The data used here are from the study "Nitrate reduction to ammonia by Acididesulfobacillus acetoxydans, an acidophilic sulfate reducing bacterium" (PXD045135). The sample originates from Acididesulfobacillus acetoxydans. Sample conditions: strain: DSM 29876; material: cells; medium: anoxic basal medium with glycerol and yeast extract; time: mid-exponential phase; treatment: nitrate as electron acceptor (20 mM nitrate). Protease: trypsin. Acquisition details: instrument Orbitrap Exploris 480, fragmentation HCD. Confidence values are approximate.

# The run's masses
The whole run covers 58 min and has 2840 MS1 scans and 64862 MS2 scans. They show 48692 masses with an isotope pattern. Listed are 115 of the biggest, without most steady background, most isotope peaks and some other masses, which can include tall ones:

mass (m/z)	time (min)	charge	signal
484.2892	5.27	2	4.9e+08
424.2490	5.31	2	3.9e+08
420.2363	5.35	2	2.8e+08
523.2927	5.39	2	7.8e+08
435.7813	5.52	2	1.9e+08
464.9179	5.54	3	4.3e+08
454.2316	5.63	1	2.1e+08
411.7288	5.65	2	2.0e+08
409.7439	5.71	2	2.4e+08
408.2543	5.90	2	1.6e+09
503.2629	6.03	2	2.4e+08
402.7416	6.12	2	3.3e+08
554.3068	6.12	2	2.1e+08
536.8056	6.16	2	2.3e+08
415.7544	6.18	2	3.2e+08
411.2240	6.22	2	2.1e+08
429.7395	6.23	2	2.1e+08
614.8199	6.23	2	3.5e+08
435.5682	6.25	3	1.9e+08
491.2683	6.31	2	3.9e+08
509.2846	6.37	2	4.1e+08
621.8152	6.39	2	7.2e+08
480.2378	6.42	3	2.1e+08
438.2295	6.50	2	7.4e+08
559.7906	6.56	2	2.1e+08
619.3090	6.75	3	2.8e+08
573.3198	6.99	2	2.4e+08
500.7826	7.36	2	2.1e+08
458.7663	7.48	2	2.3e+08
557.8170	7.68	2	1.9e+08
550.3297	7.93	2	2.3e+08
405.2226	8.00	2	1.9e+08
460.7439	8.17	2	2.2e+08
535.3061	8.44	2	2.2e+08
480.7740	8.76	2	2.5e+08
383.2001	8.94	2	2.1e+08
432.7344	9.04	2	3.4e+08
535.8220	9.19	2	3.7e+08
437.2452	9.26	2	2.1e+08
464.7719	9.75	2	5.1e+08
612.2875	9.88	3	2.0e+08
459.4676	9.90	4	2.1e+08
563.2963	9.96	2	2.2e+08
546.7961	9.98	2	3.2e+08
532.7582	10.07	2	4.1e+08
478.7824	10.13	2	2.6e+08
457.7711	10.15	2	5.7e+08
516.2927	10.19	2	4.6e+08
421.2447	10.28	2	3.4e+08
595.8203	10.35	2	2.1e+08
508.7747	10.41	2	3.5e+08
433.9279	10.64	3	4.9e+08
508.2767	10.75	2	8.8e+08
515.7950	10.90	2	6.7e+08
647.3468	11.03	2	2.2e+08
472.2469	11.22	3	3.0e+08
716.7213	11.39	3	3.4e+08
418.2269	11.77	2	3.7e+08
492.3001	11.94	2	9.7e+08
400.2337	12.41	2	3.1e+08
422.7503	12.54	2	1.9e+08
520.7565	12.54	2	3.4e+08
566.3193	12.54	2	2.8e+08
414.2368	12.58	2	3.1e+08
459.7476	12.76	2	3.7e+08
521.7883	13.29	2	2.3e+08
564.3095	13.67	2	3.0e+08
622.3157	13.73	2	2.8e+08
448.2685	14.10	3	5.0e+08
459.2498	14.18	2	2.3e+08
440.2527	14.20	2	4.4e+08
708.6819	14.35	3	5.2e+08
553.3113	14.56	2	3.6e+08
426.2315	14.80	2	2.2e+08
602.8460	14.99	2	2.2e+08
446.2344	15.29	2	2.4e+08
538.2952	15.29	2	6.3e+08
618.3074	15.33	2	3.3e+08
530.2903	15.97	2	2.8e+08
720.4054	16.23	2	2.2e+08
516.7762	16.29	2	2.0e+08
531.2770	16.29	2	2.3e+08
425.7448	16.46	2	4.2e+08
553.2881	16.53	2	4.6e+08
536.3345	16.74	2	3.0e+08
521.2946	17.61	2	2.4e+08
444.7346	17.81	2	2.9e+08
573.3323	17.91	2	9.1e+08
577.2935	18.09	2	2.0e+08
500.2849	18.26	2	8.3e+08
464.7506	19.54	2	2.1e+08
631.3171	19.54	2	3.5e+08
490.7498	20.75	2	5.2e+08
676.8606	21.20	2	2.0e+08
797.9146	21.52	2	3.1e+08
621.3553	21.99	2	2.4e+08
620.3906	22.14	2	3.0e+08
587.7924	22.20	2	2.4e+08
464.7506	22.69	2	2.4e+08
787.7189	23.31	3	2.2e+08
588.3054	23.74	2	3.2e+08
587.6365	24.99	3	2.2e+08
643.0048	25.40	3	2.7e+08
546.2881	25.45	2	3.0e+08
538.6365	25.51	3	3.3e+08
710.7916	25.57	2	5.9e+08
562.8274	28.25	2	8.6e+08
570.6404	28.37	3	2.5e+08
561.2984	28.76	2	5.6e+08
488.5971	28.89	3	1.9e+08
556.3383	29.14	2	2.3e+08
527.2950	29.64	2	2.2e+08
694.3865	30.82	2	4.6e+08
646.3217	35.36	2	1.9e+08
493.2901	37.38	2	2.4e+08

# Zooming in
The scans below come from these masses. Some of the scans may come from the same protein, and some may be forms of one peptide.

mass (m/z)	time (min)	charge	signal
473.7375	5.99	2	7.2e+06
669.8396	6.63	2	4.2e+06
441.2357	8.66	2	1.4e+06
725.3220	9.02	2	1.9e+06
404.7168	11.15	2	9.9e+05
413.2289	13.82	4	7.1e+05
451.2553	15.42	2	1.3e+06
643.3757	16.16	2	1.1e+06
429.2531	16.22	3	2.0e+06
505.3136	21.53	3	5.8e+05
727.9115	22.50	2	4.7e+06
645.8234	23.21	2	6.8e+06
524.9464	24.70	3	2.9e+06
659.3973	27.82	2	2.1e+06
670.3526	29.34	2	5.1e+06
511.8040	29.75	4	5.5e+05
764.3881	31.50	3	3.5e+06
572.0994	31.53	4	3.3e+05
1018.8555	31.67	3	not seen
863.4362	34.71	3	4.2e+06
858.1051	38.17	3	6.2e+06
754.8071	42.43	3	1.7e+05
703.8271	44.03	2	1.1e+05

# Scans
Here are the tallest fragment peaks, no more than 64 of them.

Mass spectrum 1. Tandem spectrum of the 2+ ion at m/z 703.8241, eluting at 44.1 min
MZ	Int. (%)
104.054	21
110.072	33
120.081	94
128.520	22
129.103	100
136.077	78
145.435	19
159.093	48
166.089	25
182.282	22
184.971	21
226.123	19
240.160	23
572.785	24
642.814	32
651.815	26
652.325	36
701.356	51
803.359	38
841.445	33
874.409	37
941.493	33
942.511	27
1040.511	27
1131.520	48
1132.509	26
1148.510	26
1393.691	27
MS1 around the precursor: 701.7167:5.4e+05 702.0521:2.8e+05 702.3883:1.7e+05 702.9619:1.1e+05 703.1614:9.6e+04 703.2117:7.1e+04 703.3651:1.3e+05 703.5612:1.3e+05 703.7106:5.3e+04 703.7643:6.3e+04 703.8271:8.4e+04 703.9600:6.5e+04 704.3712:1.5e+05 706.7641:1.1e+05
Fragment matches:
120.081 → imm F
136.077 → imm Y
701.356 → y5
Possible sequences:
#1 FAGEEDGYIYSR (prob. 0.60)

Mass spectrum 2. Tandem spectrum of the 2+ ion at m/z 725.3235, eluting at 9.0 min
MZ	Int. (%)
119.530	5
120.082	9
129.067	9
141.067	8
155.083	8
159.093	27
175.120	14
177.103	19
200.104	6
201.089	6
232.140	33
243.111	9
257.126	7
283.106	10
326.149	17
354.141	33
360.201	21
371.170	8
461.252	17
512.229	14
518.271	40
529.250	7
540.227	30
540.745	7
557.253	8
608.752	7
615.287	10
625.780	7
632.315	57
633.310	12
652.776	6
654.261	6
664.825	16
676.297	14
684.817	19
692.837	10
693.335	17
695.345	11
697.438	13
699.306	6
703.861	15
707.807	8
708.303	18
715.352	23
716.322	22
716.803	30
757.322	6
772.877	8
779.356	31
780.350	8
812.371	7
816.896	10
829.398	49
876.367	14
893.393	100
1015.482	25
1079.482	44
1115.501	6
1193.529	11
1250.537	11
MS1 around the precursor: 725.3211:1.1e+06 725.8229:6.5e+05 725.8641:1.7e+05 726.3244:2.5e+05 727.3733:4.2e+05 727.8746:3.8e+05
Fragment matches:
129.067 → b2
159.093 → imm W
175.120 → y1
200.104 → b3
232.140 → y2
243.111 → int(AGN)
257.126 → b4
354.141 → b5-NH3
360.201 → y3
371.170 → b5
461.252 → y4
518.271 → y5
540.227 → b6-NH3
557.253 → b6
615.287 → y6-NH3
625.780 → y11++
632.315 → y6
652.776 → y12-NH3++
654.261 → b7-NH3
715.352 → y7-CH4SO
716.322 → p-H2O++
716.803 → p-NH3++
779.356 → y7
829.398 → y8-CH4SO
876.367 → y8-NH3
893.393 → y8
1015.482 → y9-CH4SO
1079.482 → y9
1193.529 → y10
1250.537 → y11
Possible sequences:
#1 AGAGNWNM(+15.99)NGTQGR (prob. 0.99)

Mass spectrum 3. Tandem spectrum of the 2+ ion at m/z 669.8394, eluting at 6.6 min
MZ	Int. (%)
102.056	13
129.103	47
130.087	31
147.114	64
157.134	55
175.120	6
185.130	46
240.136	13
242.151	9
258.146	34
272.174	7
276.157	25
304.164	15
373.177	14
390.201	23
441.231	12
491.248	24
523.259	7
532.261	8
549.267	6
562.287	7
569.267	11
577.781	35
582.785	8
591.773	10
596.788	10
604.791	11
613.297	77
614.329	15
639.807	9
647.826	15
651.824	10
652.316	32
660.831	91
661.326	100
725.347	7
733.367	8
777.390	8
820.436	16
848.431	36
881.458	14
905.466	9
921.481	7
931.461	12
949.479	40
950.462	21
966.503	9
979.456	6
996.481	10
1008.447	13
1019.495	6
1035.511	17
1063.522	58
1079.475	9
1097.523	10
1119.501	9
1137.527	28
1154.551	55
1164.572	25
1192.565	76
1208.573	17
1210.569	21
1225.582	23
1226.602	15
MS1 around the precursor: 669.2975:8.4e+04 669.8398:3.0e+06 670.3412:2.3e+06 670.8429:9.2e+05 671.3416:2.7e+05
Fragment matches:
102.056 → imm E
129.103 → y1-H2O
130.087 → y1-NH3
147.114 → y1
157.134 → a2
185.130 → b2
242.151 → b3
258.146 → y2-H2O
276.157 → y2
373.177 → y3-NH3
390.201 → y3
441.231 → y7++
491.248 → y4
523.259 → b10-H2O++
532.261 → b10++
549.267 → y9++
562.287 → y5
569.267 → y10-NH3++
577.781 → y10++
596.788 → b11++
613.297 → y11++
614.329 → b6
660.831 → p-H2O++
661.326 → p-NH3++
725.347 → y6
777.390 → b7
820.436 → a8
848.431 → b8
881.458 → y7
921.481 → a9
931.461 → b9-H2O
949.479 → b9
979.456 → y8-NH3
996.481 → y8
1063.522 → b10
1097.523 → y9
1137.527 → y10-NH3
1154.551 → y10
1164.572 → a11
1192.565 → b11
1208.573 → y11-NH3
1225.582 → y11
Possible sequences:
#1 LAGTDRYATNEK (prob. 0.99)

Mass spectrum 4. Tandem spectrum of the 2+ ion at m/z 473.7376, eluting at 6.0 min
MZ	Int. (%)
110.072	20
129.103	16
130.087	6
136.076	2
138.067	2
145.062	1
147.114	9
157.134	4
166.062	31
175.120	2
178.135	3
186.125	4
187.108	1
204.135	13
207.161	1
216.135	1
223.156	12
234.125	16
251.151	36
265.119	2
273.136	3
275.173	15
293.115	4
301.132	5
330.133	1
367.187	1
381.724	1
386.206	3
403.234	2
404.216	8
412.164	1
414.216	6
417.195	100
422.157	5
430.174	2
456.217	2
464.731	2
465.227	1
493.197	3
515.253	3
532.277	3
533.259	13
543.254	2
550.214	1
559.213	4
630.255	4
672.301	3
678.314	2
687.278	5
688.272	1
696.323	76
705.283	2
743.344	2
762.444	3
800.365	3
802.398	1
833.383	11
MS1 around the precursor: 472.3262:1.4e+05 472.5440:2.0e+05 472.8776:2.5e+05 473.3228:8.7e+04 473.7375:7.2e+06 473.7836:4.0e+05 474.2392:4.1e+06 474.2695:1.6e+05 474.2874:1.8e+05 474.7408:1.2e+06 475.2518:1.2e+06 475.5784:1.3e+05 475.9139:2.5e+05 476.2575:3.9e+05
Fragment matches:
110.072 → imm H
129.103 → y1-H2O
130.087 → y1-NH3
136.076 → imm Y
147.114 → y1
186.125 → y2-H2O
187.108 → y2-NH3
204.135 → y2
223.156 → a2
251.151 → b2
265.119 → int(YE-CO)
273.136 → int(HY-CO)
275.173 → y3
293.115 → int(YE)
301.132 → int(HY)
330.133 → int(EEA)
386.206 → y4-H2O
404.216 → y4
412.164 → int(HYE-H2O)
414.216 → b3
417.195 → y7++
422.157 → int(YEE)
430.174 → int(HYE)
464.731 → p-H2O++
465.227 → p-NH3++
493.197 → int(YEEA)
515.253 → y5-H2O
533.259 → y5
543.254 → b4
559.213 → int(HYEE)
672.301 → b5
678.314 → y6-H2O
696.323 → y6
743.344 → b6
800.365 → b7
833.383 → y7
Possible sequences:
#1 IHYEEAGK (prob. 0.99)

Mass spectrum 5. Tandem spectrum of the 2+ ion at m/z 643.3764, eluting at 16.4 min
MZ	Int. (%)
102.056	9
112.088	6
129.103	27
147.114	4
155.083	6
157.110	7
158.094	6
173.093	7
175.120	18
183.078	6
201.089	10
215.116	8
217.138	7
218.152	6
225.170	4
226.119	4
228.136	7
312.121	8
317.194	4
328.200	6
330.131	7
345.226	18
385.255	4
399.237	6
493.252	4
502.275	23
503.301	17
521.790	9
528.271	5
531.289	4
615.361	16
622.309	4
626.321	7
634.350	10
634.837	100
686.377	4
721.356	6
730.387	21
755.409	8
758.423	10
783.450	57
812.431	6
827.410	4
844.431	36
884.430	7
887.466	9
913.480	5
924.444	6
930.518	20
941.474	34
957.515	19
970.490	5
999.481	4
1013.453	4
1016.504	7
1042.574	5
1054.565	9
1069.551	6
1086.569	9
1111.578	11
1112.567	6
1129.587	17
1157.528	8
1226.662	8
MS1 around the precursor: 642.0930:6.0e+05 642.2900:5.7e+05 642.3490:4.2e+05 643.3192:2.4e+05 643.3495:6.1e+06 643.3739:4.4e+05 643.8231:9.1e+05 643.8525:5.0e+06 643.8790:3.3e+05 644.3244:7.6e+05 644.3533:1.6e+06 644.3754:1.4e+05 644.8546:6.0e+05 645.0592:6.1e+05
Fragment matches:
112.088 → imm R-NH3
157.110 → y1-H2O
158.094 → y1-NH3
175.120 → y1
215.116 → y2-NH3
228.136 → b2
503.301 → b4
783.450 → y7
930.518 → y8
Possible sequences:
#1 LNKFPLVQNGR (prob. 0.90)
Looks chimeric with: RLEENIGELGR (2+), giving y3 345.226, b3 399.237, y5 531.289, b6 755.409, y7 758.423, b7 812.431, y8 887.466, b8 941.474, y9 1016.504, b10 1111.578, y10 1129.587

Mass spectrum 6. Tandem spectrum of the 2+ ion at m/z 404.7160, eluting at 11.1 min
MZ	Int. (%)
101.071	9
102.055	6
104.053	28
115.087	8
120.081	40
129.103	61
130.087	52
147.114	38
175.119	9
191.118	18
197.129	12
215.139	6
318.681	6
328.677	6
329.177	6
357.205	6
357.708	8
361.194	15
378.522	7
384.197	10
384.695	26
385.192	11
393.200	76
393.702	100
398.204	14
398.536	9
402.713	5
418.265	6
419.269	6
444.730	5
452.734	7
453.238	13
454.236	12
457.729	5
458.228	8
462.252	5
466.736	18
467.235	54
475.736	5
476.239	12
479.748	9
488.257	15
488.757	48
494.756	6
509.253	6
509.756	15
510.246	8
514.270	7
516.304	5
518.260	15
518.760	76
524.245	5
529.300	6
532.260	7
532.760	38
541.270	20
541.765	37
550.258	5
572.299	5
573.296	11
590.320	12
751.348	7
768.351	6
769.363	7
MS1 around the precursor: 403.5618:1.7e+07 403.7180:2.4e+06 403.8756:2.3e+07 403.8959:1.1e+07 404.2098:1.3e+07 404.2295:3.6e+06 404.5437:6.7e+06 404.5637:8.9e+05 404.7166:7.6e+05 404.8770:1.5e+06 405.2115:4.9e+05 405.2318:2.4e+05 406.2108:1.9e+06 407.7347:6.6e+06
Fragment matches:
101.071 → imm Q
120.081 → imm F
129.103 → y1-H2O
130.087 → y1-NH3
147.114 → y1
191.118 → a2
462.252 → y4
572.299 → y5-H2O
573.296 → y5-NH3
590.320 → y5
Possible sequences:
#1 AFQDLSK (prob. 0.95)

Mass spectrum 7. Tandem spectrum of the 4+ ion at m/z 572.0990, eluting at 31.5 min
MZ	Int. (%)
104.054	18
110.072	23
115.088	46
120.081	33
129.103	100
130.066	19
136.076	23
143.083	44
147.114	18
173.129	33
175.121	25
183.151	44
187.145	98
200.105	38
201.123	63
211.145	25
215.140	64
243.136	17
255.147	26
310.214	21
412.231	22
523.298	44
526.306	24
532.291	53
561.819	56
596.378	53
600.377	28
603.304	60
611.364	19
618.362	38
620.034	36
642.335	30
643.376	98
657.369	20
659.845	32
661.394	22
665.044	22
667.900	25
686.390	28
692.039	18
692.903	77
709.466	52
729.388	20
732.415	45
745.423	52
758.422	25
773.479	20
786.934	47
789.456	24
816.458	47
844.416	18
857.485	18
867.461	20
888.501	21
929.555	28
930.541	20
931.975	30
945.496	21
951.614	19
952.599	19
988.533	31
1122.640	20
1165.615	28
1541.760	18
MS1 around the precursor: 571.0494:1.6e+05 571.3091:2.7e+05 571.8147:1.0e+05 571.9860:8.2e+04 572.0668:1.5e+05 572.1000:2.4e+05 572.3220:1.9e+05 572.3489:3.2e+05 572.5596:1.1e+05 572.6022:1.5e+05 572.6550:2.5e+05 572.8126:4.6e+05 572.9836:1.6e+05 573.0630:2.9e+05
Fragment matches:
110.072 → imm H
129.103 → y1-H2O
147.114 → y1
526.306 → y10++
561.819 → y11++
596.378 → b6
600.377 → y6
618.362 → y12++
620.034 → y18+++
667.900 → y13++
709.466 → b7
732.415 → y14++
929.555 → y18++
951.614 → b9
1122.640 → y11
Possible sequences:
#1 LKVSPAILEVLAEGKHPLGSVK (prob. 0.90)

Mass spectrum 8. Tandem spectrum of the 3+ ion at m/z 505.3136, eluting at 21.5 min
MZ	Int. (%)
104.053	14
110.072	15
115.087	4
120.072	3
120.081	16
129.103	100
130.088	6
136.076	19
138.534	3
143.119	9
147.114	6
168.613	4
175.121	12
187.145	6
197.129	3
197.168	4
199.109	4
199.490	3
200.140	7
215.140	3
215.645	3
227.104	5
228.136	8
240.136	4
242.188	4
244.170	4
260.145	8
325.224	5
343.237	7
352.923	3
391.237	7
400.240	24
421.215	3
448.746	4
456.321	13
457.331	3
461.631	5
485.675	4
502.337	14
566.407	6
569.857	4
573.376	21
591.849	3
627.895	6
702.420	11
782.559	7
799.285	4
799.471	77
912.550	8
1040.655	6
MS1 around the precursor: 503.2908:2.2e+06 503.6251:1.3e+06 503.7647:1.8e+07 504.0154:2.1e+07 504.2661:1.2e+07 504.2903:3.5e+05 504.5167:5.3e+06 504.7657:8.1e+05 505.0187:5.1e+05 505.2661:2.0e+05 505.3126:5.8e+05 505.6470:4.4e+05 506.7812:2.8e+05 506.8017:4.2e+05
Fragment matches: no ion series assigned
Possible sequences: no reliable match

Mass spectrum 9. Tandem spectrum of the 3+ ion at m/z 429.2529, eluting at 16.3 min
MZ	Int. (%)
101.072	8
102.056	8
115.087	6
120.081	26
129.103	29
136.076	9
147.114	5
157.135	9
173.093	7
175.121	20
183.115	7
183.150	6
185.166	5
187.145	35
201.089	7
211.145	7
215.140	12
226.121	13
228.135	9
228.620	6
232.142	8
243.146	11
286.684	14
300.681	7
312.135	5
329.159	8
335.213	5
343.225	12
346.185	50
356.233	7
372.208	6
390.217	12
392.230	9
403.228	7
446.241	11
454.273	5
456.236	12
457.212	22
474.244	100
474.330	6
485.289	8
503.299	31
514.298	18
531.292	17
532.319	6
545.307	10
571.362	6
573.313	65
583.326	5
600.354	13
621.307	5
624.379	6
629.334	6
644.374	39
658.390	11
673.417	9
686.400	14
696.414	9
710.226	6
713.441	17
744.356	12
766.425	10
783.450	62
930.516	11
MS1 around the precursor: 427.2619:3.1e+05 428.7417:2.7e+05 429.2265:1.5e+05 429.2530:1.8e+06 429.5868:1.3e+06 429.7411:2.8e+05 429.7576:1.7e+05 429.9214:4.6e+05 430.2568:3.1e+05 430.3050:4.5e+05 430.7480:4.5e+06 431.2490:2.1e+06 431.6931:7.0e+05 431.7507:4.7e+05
The same neutral mass as scan 5, at another charge and at about the same time. The peaks in common include scan 5's b2, b4, y1, y7 and y8.
Fragment matches:
101.072 → imm Q
120.081 → imm F
175.121 → y1
183.150 → int(PL-CO)
211.145 → int(PL)
228.135 → b2
232.142 → y2
243.146 → b4-H2O++
300.681 → b5++
329.159 → y3-NH3
346.185 → y3
356.233 → b3
390.217 → int(NKF)
392.230 → y7++
456.236 → y4-H2O
474.244 → y4
485.289 → b4-H2O
503.299 → b4
573.313 → y5
583.326 → b5-NH3
600.354 → b5
686.400 → y6
696.414 → b6-NH3
713.441 → b6
766.425 → y7-NH3
783.450 → y7
930.516 → y8
Possible sequences:
#1 LNKFPLVQNGR (prob. 0.99)

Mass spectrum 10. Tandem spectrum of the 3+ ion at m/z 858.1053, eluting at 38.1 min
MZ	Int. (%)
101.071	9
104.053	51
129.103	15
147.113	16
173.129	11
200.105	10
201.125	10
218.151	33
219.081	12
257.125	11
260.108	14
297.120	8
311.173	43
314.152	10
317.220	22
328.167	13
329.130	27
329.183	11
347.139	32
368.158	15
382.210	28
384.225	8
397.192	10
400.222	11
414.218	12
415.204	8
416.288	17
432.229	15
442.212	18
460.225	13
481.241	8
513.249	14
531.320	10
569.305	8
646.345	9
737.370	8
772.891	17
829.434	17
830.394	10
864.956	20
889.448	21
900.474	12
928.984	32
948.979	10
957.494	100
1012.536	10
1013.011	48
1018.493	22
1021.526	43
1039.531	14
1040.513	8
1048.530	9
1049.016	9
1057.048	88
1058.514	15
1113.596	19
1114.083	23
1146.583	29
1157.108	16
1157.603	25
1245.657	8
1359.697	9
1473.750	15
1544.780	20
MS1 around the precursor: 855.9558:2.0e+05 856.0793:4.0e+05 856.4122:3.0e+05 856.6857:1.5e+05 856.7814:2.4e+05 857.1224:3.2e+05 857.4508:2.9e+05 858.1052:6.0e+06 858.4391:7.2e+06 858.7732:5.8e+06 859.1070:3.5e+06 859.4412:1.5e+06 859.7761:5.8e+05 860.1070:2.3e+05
Fragment matches:
101.071 → a2
104.053 → imm M
129.103 → y1-H2O
147.113 → y1
200.105 → int(AQ)
201.125 → y2-NH3
218.151 → y2
219.081 → int(MS)
257.125 → int(AQG)
260.108 → b3
317.220 → y3
328.167 → int(NNV)
329.130 → b4-H2O
347.139 → b4
400.222 → int(SLAQ)
416.288 → y4
432.229 → a5
442.212 → b5-H2O
460.225 → b5
513.249 → b6-H2O
531.320 → y5
646.345 → y6
737.370 → y13++
772.891 → y14++
829.434 → y15++
864.956 → y16++
889.448 → y8
900.474 → y17++
928.984 → y18++
948.979 → y19-NH3++
957.494 → y19++
1013.011 → y20-NH3++
1018.493 → y9
1021.526 → y20++
1048.530 → y21-NH3++
1057.048 → y21++
1113.596 → y22++
1146.583 → y10
1157.108 → y23++
1157.603 → y23++ isotope
1245.657 → y11
1359.697 → y12
1473.750 → y13
1544.780 → y14
Possible sequences:
#1 GAMSLAQGGAALANNVKEGWDDVVAK (prob. 0.99)

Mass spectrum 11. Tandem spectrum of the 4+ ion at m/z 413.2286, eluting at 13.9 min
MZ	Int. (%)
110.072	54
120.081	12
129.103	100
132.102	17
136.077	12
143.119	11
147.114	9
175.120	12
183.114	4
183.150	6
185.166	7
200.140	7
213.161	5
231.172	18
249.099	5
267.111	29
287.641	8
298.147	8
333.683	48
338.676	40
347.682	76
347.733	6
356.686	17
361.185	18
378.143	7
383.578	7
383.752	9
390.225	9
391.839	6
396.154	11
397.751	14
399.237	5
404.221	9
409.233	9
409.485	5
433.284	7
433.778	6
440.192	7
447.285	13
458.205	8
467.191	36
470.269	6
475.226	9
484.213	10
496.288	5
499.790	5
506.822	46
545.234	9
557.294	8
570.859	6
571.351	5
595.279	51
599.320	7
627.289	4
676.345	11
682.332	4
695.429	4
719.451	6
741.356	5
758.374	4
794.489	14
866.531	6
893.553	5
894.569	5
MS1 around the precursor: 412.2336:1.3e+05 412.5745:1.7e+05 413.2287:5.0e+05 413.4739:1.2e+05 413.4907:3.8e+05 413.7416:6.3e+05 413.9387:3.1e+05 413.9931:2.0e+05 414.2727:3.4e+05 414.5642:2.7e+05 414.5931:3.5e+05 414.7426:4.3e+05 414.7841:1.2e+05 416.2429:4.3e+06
Fragment matches: no ion series assigned
Possible sequences: unassigned

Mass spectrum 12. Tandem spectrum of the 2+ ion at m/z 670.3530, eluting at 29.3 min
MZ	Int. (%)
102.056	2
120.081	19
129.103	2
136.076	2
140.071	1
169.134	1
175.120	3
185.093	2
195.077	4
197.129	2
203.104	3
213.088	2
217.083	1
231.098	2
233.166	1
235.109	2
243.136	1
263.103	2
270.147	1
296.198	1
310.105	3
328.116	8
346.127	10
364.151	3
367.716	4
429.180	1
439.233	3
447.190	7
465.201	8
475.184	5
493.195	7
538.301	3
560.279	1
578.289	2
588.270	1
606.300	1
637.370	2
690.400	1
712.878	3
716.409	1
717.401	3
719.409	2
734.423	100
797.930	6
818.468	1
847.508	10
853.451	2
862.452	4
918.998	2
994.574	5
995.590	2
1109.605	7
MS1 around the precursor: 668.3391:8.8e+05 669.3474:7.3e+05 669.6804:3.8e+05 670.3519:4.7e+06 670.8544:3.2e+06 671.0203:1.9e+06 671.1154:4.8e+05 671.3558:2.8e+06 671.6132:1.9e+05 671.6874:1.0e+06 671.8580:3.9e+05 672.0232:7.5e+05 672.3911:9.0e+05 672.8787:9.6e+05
Fragment matches:
102.056 → a1
120.081 → imm F
136.076 → imm Y
169.134 → int(PV-CO)
175.120 → y1
197.129 → int(PV)
203.104 → a2
213.088 → b2-H2O
217.083 → int(TD)
231.098 → b2
235.109 → int(DF-CO)
263.103 → int(DF)
296.198 → int(PVV)
328.116 → b3-H2O
346.127 → b3
364.151 → int(TDF)
367.716 → y6++
439.233 → y3
465.201 → a4
475.184 → b4-H2O
493.195 → b4
538.301 → y4
588.270 → b5-H2O
637.370 → y5
716.409 → y6-H2O
717.401 → y6-NH3
734.423 → y6
847.508 → y7
994.574 → y8
1109.605 → y9
Possible sequences:
#1 ETDFIPVVTYR (prob. 0.99)

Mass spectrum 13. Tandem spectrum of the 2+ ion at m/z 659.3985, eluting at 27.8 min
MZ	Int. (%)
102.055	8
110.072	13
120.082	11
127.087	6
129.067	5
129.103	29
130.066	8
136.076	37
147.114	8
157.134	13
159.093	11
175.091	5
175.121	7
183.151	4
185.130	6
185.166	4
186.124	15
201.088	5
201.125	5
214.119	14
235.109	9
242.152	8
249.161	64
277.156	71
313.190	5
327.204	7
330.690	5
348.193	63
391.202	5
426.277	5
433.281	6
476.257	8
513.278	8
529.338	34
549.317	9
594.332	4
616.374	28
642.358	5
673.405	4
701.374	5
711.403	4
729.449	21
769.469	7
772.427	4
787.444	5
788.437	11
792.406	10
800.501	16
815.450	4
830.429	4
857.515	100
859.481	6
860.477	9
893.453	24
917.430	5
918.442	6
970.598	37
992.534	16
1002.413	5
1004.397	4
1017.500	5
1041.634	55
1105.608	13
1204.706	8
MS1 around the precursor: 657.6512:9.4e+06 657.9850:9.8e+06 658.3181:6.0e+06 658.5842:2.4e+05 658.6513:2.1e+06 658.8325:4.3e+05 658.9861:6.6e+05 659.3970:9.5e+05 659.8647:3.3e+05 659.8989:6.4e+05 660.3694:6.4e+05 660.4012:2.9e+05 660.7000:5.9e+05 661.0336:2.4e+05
Fragment matches:
129.067 → int(GA)
129.103 → y1-H2O
136.076 → imm Y
147.114 → y1
157.134 → int(AI-CO)
185.130 → int(AI)
201.125 → int(LS)
235.109 → int(YA)
242.152 → int(AIG)
249.161 → a2
277.156 → b2
313.190 → int(AIGA)
348.193 → b3
529.338 → y5
616.374 → y6
729.449 → y7
800.501 → y8
857.515 → y9
970.598 → y10
1041.634 → y11
1204.706 → y12
Possible sequences:
#1 IYAIGALSPSVVK (prob. 0.99)
Looks chimeric with: NVLVTGADGFIGR (2+), giving y1 175.121, b2 214.119, b3 327.204, b4 426.277, y5 549.317, y8 792.406, y9 893.453, y11 1105.608

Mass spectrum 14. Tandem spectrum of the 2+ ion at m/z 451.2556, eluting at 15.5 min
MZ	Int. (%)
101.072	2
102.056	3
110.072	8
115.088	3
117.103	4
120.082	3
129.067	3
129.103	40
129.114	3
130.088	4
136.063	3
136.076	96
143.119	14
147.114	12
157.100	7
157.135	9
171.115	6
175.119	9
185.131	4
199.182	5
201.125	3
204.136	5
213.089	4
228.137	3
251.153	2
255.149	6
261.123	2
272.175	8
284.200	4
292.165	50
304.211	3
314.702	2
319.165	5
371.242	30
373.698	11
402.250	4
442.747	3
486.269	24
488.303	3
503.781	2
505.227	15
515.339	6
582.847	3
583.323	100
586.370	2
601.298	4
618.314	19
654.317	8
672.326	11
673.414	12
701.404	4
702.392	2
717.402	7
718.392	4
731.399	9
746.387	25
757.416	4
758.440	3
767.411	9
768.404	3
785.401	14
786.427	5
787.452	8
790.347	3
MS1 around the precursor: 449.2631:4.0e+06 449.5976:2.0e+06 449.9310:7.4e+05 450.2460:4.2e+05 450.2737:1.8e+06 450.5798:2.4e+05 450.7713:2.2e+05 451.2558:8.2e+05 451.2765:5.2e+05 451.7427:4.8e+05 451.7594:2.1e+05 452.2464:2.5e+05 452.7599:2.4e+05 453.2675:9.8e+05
Fragment matches:
102.056 → imm E
129.103 → y1-H2O
130.088 → y1-NH3
143.119 → a2
147.114 → y1
171.115 → b2
204.136 → y2
284.200 → b3
319.165 → y3
442.747 → p-NH3++
505.227 → y5
618.314 → y6
731.399 → y7
Possible sequences:
#1 GIILGEDGK (prob. 0.90)
Looks chimeric with: GVYPDVPR (2+), giving b2 157.100, y1 175.119, y2 272.175, y3 371.242, y4 486.269, y5 583.323, y6 746.387

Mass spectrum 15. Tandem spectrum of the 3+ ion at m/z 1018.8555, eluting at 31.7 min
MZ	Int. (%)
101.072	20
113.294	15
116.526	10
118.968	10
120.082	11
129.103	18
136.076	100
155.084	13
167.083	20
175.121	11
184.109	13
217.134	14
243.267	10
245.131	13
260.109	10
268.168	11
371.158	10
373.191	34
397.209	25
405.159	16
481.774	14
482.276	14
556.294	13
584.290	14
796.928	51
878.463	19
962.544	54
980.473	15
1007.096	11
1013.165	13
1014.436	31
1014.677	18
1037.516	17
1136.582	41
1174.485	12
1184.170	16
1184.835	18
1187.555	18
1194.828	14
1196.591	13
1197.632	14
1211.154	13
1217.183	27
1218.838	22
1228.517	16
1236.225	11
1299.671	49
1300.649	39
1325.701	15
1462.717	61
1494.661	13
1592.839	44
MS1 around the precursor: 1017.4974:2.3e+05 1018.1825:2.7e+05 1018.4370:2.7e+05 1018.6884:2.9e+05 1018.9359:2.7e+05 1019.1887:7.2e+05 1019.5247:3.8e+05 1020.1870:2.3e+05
Fragment matches:
101.072 → imm Q
120.082 → imm F
129.103 → y1-H2O
136.076 → imm Y
155.084 → int(PG)
217.134 → int(FP-CO)
245.131 → int(FP)
268.168 → int(PAV)
373.191 → int(FPQ)
397.209 → int(PAVE)
481.774 → y8++
482.276 → y8++ isotope
556.294 → a5
584.290 → b5
796.928 → y14++
878.463 → y15++
962.544 → y8
1013.165 → p-NH3+++
1037.516 → b10
1136.582 → b11
1299.671 → b12
1325.701 → y11
1462.717 → b13
1592.839 → y14
Possible sequences:
#1 FLEGHPAVEGVYYPGLESFPQYDLAKK (prob. 0.90)

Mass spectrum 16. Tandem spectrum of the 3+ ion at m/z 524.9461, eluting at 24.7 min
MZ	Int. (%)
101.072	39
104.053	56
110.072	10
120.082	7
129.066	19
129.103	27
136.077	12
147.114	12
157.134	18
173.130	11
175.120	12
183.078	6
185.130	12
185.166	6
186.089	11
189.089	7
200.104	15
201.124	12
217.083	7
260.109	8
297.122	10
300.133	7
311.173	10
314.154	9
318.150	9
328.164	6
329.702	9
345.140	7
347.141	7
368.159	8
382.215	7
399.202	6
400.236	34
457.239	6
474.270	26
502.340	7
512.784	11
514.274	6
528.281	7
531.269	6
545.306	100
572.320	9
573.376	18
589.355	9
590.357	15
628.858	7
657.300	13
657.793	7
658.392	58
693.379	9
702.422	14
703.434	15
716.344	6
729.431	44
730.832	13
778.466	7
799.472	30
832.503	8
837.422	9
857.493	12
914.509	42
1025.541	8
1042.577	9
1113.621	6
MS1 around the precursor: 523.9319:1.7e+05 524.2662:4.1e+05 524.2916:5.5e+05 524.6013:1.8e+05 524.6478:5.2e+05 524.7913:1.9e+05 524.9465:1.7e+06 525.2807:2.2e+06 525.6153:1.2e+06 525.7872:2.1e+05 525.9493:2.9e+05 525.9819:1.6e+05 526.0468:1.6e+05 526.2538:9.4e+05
Against scan 10, the neutral mass is about 999.48 Da lighter. Recurring here: scan 10's b3, b4 and y1. Moved by the same mass, divided by the ion's charge: that scan's y13 to 474.270 (y4 here), y14 to 545.306 (y5 here), y15++ to 329.702 (y6++ here).
Fragment matches:
101.072 → a2
104.053 → imm M
129.066 → b2
129.103 → y1-H2O
147.114 → y1
157.134 → int(LA-CO)
173.130 → int(SL-CO)
185.130 → int(LA)
186.089 → int(QG)
200.104 → int(AQ)
201.124 → int(SL)
260.109 → b3
300.133 → int(ANN)
328.164 → int(NNV)
329.702 → y6++
347.141 → b4
399.202 → int(ANNV)
457.239 → y4-NH3
474.270 → y4
528.281 → y5-NH3
531.269 → b6
545.306 → y5
658.392 → y6
716.344 → b8
729.431 → y7
857.493 → y9
914.509 → y10
1025.541 → y11-NH3
1042.577 → y11
1113.621 → y12
Possible sequences:
#1 GAMSLAQGGAALANNVK (prob. 0.99)

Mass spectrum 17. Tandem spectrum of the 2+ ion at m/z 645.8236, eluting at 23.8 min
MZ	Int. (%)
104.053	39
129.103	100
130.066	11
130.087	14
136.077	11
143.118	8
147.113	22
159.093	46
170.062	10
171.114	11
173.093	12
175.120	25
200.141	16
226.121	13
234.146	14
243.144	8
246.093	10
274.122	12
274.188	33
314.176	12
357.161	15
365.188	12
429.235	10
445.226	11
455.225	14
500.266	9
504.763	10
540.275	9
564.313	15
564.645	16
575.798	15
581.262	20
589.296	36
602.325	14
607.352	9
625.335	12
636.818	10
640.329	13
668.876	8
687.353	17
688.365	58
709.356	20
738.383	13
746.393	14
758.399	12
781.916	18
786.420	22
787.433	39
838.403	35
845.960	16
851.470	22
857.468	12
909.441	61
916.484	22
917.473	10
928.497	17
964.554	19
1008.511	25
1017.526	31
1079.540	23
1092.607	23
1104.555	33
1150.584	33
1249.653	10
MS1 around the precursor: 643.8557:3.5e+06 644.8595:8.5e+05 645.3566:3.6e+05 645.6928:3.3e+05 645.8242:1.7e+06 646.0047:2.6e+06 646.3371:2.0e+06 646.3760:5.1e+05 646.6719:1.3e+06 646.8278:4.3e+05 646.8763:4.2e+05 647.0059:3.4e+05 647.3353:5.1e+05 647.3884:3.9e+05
Fragment matches:
159.093 → imm W
175.120 → y1
274.122 → b2
274.188 → y2
357.161 → b3-H2O
429.235 → int(TEVV)
589.296 → y5
636.818 → p-H2O++
688.365 → y6
787.433 → y7
916.484 → y8
1017.526 → y9
1104.555 → y10
Possible sequences:
#1 WSTEVVAEDVR (prob. 0.99)
Looks chimeric with: MNKAELVAAVAEKTDMSK (3+), giving y1 147.113, y2 234.146, b2 246.093, y3 365.188, b4 445.226, y5 581.262, b6 687.353, y6 709.356, b7 786.420, y7 838.403, y8 909.441, b9 928.497, y9 1008.511, y10 1079.540, y11 1150.584, y12 1249.653

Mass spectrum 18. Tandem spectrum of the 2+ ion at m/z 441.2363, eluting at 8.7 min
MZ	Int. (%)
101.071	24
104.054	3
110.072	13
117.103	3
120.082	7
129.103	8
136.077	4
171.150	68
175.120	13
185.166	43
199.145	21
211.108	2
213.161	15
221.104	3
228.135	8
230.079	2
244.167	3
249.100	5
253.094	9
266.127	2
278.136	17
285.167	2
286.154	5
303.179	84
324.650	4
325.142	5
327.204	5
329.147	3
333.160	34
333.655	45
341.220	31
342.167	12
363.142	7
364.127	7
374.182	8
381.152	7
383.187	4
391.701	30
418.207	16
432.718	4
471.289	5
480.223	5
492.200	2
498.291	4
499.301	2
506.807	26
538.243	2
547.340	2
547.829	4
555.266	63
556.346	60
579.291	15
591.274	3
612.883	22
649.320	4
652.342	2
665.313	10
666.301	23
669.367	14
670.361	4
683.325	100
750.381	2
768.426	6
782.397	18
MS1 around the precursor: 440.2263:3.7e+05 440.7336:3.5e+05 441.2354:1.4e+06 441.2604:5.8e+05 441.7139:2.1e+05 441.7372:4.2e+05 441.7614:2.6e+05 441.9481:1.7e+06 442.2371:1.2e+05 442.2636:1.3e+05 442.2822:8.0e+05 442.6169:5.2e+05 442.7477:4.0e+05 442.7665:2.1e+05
Fragment matches:
101.071 → imm Q
110.072 → imm H
171.150 → a2
175.120 → y1
199.145 → b2
228.135 → int(VQ)
253.094 → int(HD)
266.127 → int(QH)
278.136 → y4++
285.167 → y2-H2O
286.154 → y2-NH3
303.179 → y2
327.204 → b3
333.160 → y5-H2O++
333.655 → y5-NH3++
342.167 → y5++
381.152 → int(QHD)
383.187 → y6-NH3++
391.701 → y6++
418.207 → y3
432.718 → p-NH3++
480.223 → int(VQHD)
538.243 → y4-NH3
555.266 → y4
579.291 → b5
665.313 → y5-H2O
666.301 → y5-NH3
683.325 → y5
782.397 → y6
Possible sequences:
#1 VVQHDQR (prob. 0.99)

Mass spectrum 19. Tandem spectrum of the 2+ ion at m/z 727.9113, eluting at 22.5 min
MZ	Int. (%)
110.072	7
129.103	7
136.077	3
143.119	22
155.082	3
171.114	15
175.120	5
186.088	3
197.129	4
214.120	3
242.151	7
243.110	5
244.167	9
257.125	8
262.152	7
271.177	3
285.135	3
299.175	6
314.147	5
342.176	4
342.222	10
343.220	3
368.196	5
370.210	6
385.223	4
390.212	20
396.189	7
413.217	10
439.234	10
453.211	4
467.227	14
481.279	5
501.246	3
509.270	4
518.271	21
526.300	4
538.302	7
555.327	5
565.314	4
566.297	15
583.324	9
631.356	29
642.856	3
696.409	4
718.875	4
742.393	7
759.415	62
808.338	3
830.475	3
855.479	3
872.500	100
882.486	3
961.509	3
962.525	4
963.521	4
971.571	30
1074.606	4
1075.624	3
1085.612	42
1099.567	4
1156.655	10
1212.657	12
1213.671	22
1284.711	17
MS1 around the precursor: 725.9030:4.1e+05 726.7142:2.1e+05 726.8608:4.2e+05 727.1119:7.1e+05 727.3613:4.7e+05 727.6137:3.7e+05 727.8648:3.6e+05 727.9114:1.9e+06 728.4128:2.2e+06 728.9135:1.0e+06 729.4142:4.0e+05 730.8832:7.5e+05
Fragment matches:
143.119 → a2
171.114 → b2
175.120 → y1
186.088 → int(AN)
214.120 → int(NV)
242.151 → b3
243.110 → int(GAN)
257.125 → int(QGA)
262.152 → y2
271.177 → a4
299.175 → b4
314.147 → int(AGAN)
370.210 → b5
390.212 → y4
467.227 → b6-NH3
501.246 → y5-NH3
518.271 → y5
555.327 → a7
565.314 → b7-H2O
566.297 → b7-NH3
583.324 → b7
631.356 → y6
642.856 → y13++
696.409 → b8
742.393 → y7-NH3
759.415 → y7
855.479 → y8-NH3
872.500 → y8
971.571 → y9
1085.612 → y10
1156.655 → y11
1213.671 → y12
1284.711 → y13
Possible sequences:
#1 GIAGANVIQLQGASR (prob. 0.99)

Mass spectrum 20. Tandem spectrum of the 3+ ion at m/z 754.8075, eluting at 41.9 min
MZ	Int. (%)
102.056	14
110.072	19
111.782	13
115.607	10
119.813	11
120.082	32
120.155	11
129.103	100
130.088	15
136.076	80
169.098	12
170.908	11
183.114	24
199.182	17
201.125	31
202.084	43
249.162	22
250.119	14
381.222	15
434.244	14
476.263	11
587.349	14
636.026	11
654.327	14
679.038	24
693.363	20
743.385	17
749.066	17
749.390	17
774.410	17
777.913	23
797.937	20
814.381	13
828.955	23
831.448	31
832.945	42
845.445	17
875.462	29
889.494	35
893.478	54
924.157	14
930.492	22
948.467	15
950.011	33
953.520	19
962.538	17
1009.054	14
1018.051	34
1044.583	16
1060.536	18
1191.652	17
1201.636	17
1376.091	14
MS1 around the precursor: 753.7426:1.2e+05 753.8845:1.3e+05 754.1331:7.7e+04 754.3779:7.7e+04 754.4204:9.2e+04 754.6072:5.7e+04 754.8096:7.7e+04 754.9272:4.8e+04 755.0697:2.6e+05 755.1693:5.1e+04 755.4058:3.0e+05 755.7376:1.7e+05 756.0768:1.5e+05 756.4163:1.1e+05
Fragment matches: no ion series assigned
Possible sequences: unidentified

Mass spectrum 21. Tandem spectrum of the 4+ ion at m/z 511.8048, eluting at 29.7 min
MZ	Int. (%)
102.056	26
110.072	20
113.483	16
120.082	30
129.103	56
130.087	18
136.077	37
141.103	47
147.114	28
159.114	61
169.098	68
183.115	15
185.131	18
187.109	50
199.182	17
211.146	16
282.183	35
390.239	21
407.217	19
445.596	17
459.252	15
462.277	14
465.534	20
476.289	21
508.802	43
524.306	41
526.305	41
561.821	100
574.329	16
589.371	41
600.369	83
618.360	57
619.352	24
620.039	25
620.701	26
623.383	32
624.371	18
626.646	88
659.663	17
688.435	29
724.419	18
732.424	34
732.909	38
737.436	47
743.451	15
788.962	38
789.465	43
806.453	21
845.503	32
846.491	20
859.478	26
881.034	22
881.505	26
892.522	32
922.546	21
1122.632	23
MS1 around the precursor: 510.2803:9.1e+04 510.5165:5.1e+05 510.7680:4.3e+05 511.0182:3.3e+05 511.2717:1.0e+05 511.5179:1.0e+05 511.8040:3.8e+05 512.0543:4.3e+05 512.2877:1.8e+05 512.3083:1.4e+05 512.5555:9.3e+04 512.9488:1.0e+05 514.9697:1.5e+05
Compared with scan 7, this peptide measures about 241.18 Da lighter. Shared peaks include that scan's y1, y6, y10++, y11++, y12++, y14++ and y18+++.
Fragment matches:
102.056 → imm E
110.072 → imm H
129.103 → y1-H2O
130.087 → y1-NH3
147.114 → y1
159.114 → a2
169.098 → b2-H2O
185.131 → int(AI)
187.109 → b2
211.146 → int(PL)
282.183 → int(PAI)
390.239 → y4
445.596 → y13+++
526.305 → y10++
561.821 → y11++
600.369 → y6
618.360 → y12++
620.039 → y18+++
623.383 → int(PAILEV)
732.424 → y14++
737.436 → y7
788.962 → y15++
789.465 → y15++ isotope
845.503 → y16++
881.034 → y17++
922.546 → b9
1122.632 → b11
Possible sequences:
#1 VSPAILEVLAEGKHPLGSVK (prob. 0.99)

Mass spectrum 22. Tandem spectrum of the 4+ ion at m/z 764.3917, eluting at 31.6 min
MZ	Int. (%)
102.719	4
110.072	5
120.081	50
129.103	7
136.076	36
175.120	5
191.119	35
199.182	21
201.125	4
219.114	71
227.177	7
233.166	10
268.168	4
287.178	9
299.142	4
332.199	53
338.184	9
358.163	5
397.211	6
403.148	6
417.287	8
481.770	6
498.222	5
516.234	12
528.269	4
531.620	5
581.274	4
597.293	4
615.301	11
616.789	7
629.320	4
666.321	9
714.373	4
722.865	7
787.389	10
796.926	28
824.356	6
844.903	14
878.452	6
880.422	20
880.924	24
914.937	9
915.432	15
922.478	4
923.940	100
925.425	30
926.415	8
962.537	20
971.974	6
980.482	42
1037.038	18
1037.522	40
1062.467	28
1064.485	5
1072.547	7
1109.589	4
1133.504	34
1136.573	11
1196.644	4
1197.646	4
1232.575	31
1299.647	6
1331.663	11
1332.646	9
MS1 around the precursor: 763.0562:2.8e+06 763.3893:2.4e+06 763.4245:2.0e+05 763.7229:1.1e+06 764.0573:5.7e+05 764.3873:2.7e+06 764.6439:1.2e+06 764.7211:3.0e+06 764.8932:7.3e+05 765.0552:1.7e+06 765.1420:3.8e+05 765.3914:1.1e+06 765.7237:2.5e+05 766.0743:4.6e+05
Same neutral mass as scan 15, at another charge and at about the same time. Recurring here: that scan's b10, b11, b12, y8, y8++, y14++ and y15++.
Fragment matches:
110.072 → imm H
120.081 → imm F
129.103 → y1-H2O
136.076 → imm Y
233.166 → a2
268.168 → int(PAV)
397.211 → int(PAVE)
481.770 → y8++
531.620 → y14+++
722.865 → b13-H2O++
796.926 → y14++
878.452 → y15++
962.537 → y8
980.482 → b9
1037.522 → b10
1109.589 → y9
1136.573 → b11
1196.644 → y10
1197.646 → y10 isotope
1232.575 → b22-NH3++
1299.647 → b12
Possible sequences:
#1 FLEGHPAVEGVYYPGLESFPQYDLAKK (prob. 0.90)
Looks chimeric with: FALISADELVVAHTNENEYR (3+), giving y1 175.120, b2 219.114, b3 332.199, y2 338.184, y4 581.274, y6 824.356, y8 1062.467, y9 1133.504

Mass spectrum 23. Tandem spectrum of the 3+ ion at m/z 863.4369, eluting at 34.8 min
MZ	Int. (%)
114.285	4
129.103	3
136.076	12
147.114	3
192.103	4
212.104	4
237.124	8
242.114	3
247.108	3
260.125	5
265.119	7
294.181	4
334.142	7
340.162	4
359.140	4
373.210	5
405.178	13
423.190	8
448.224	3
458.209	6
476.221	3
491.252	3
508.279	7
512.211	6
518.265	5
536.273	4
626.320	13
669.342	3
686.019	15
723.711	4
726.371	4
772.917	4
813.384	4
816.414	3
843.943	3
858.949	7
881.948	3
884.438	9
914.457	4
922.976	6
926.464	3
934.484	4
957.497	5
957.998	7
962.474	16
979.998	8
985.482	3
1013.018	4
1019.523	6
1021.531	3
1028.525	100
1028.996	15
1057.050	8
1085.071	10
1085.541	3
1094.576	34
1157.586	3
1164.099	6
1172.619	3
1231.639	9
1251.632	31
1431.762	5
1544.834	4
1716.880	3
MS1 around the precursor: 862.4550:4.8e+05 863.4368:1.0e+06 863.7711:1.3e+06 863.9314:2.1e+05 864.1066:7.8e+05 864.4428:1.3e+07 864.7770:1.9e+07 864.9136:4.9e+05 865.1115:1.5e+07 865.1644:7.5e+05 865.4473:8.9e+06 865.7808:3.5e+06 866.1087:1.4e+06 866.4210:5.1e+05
Compared with scan 10, this peptide measures about 15.99 Da heavier. The peaks in common include scan 10's y1, y19++, y20++ and y21++. Shifted by that mass: that scan's b5 to 476.221.
Fragment matches:
129.103 → y1-H2O
147.114 → y1
212.104 → b3-CH4SO
448.224 → a5
458.209 → b5-H2O
476.221 → b5
957.497 → y19++
957.998 → y19++ isotope
1013.018 → y20-NH3++
1021.531 → y20++
1057.050 → y21++
Possible sequences:
#1 GAM(+15.99)SLAQGGAALANNVKEGWDDVVAK (prob. 0.60)
Looks chimeric with: YTSALPNQGDLSLHPIGTGPFMFK (3+), giving b2 265.119, y2 294.181, b4 423.190, b5 536.273, y6 726.371, y8 884.438, y10 1094.576, y11 1231.639, y13 1431.762, y14 1544.834, y16 1716.880

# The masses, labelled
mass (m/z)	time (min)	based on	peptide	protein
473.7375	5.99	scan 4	IHYEEAGK	Alpha/beta hydrolase fold-1 (A0A8S0VWB0)
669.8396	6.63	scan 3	LAGTDRYATNEK	Cell wall-binding protein (A0A8S0W1R5)
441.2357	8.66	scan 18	VVQHDQR	CRISPR type III-associated RAMP protein Cmr6 (A0A8S0X0X0)
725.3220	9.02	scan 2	AGAGNWNM(+15.99)NGTQGR	CRISPR type III-associated RAMP protein Cmr6 (A0A8S0X0X0)
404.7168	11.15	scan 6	AFQDLSK	Cell wall-binding protein (A0A8S0W1R5)
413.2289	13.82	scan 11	unlabelled	-
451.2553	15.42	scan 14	GIILGEDGK	CRISPR type III-associated RAMP protein Cmr6 (A0A8S0X0X0)
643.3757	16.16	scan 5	LNKFPLVQNGR	CRISPR type III-associated RAMP protein Cmr6 (A0A8S0X0X0)
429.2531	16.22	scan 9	LNKFPLVQNGR	CRISPR type III-associated RAMP protein Cmr6 (A0A8S0X0X0)
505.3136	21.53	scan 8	unlabelled	-
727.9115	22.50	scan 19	GIAGANVIQLQGASR	Cell wall-binding protein (A0A8S0W1R5)
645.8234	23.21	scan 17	WSTEVVAEDVR	Single-stranded DNA-binding protein (A0A8S0W6F2)
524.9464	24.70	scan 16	GAMSLAQGGAALANNVK	Glycine zipper (A0A8S0WWR1)
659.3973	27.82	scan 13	IYAIGALSPSVVK	Cell wall-binding protein (A0A8S0W1R5)
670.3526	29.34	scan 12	ETDFIPVVTYR	Single-stranded DNA-binding protein (A0A8S0W6F2)
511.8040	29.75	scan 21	VSPAILEVLAEGKHPLGSVK	Alpha/beta hydrolase fold-1 (A0A8S0VWB0)
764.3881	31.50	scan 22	FLEGHPAVEGVYYPGLESFPQYDLAKK	L-methionine gamma-lyase (A0A8S0VW61)
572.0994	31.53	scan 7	LKVSPAILEVLAEGKHPLGSVK	Alpha/beta hydrolase fold-1 (A0A8S0VWB0)
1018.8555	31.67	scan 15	FLEGHPAVEGVYYPGLESFPQYDLAKK	L-methionine gamma-lyase (A0A8S0VW61)
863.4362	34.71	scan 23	GAM(+15.99)SLAQGGAALANNVKEGWDDVVAK (uncertain)	Glycine zipper (A0A8S0WWR1), if the peptide is right
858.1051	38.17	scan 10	GAMSLAQGGAALANNVKEGWDDVVAK	Glycine zipper (A0A8S0WWR1)
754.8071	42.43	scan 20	unlabelled	-
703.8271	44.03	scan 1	FAGEEDGYIYSR (uncertain)	L-methionine gamma-lyase (A0A8S0VW61), if the peptide is right

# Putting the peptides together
- Scans 2, 5, 9, 14 and 18: 4 peptides of CRISPR type III-associated RAMP protein Cmr6 (DEACI_0428, A0A8S0X0X0). These scans cover residues 21-29, 110-123, 162-172 and 183-189 of its 445 residues.
- Scans 3, 6, 13 and 19: 4 peptides of Cell wall-binding protein (DEACI_0395, A0A8S0W1R5). These scans cover residues 128-140, 144-158, 239-250 and 578-584 of its 710 residues.
- Scans 4, 7 and 21: 3 peptides of Alpha/beta hydrolase fold-1 (DEACI_1316, A0A8S0VWB0). These scans cover residues 11-18 and 124-145 of its 252 residues.
- Scans 10 and 16: 2 peptides of Glycine zipper (DEACI_1044, A0A8S0WWR1). These scans cover residues 44-69 of its 136 residues. Scan 23 may belong here too.
- Scans 12 and 17: 2 peptides of Single-stranded DNA-binding protein (DEACI_0417, A0A8S0W6F2). These scans cover residues 45-55 and 91-101 of its 145 residues.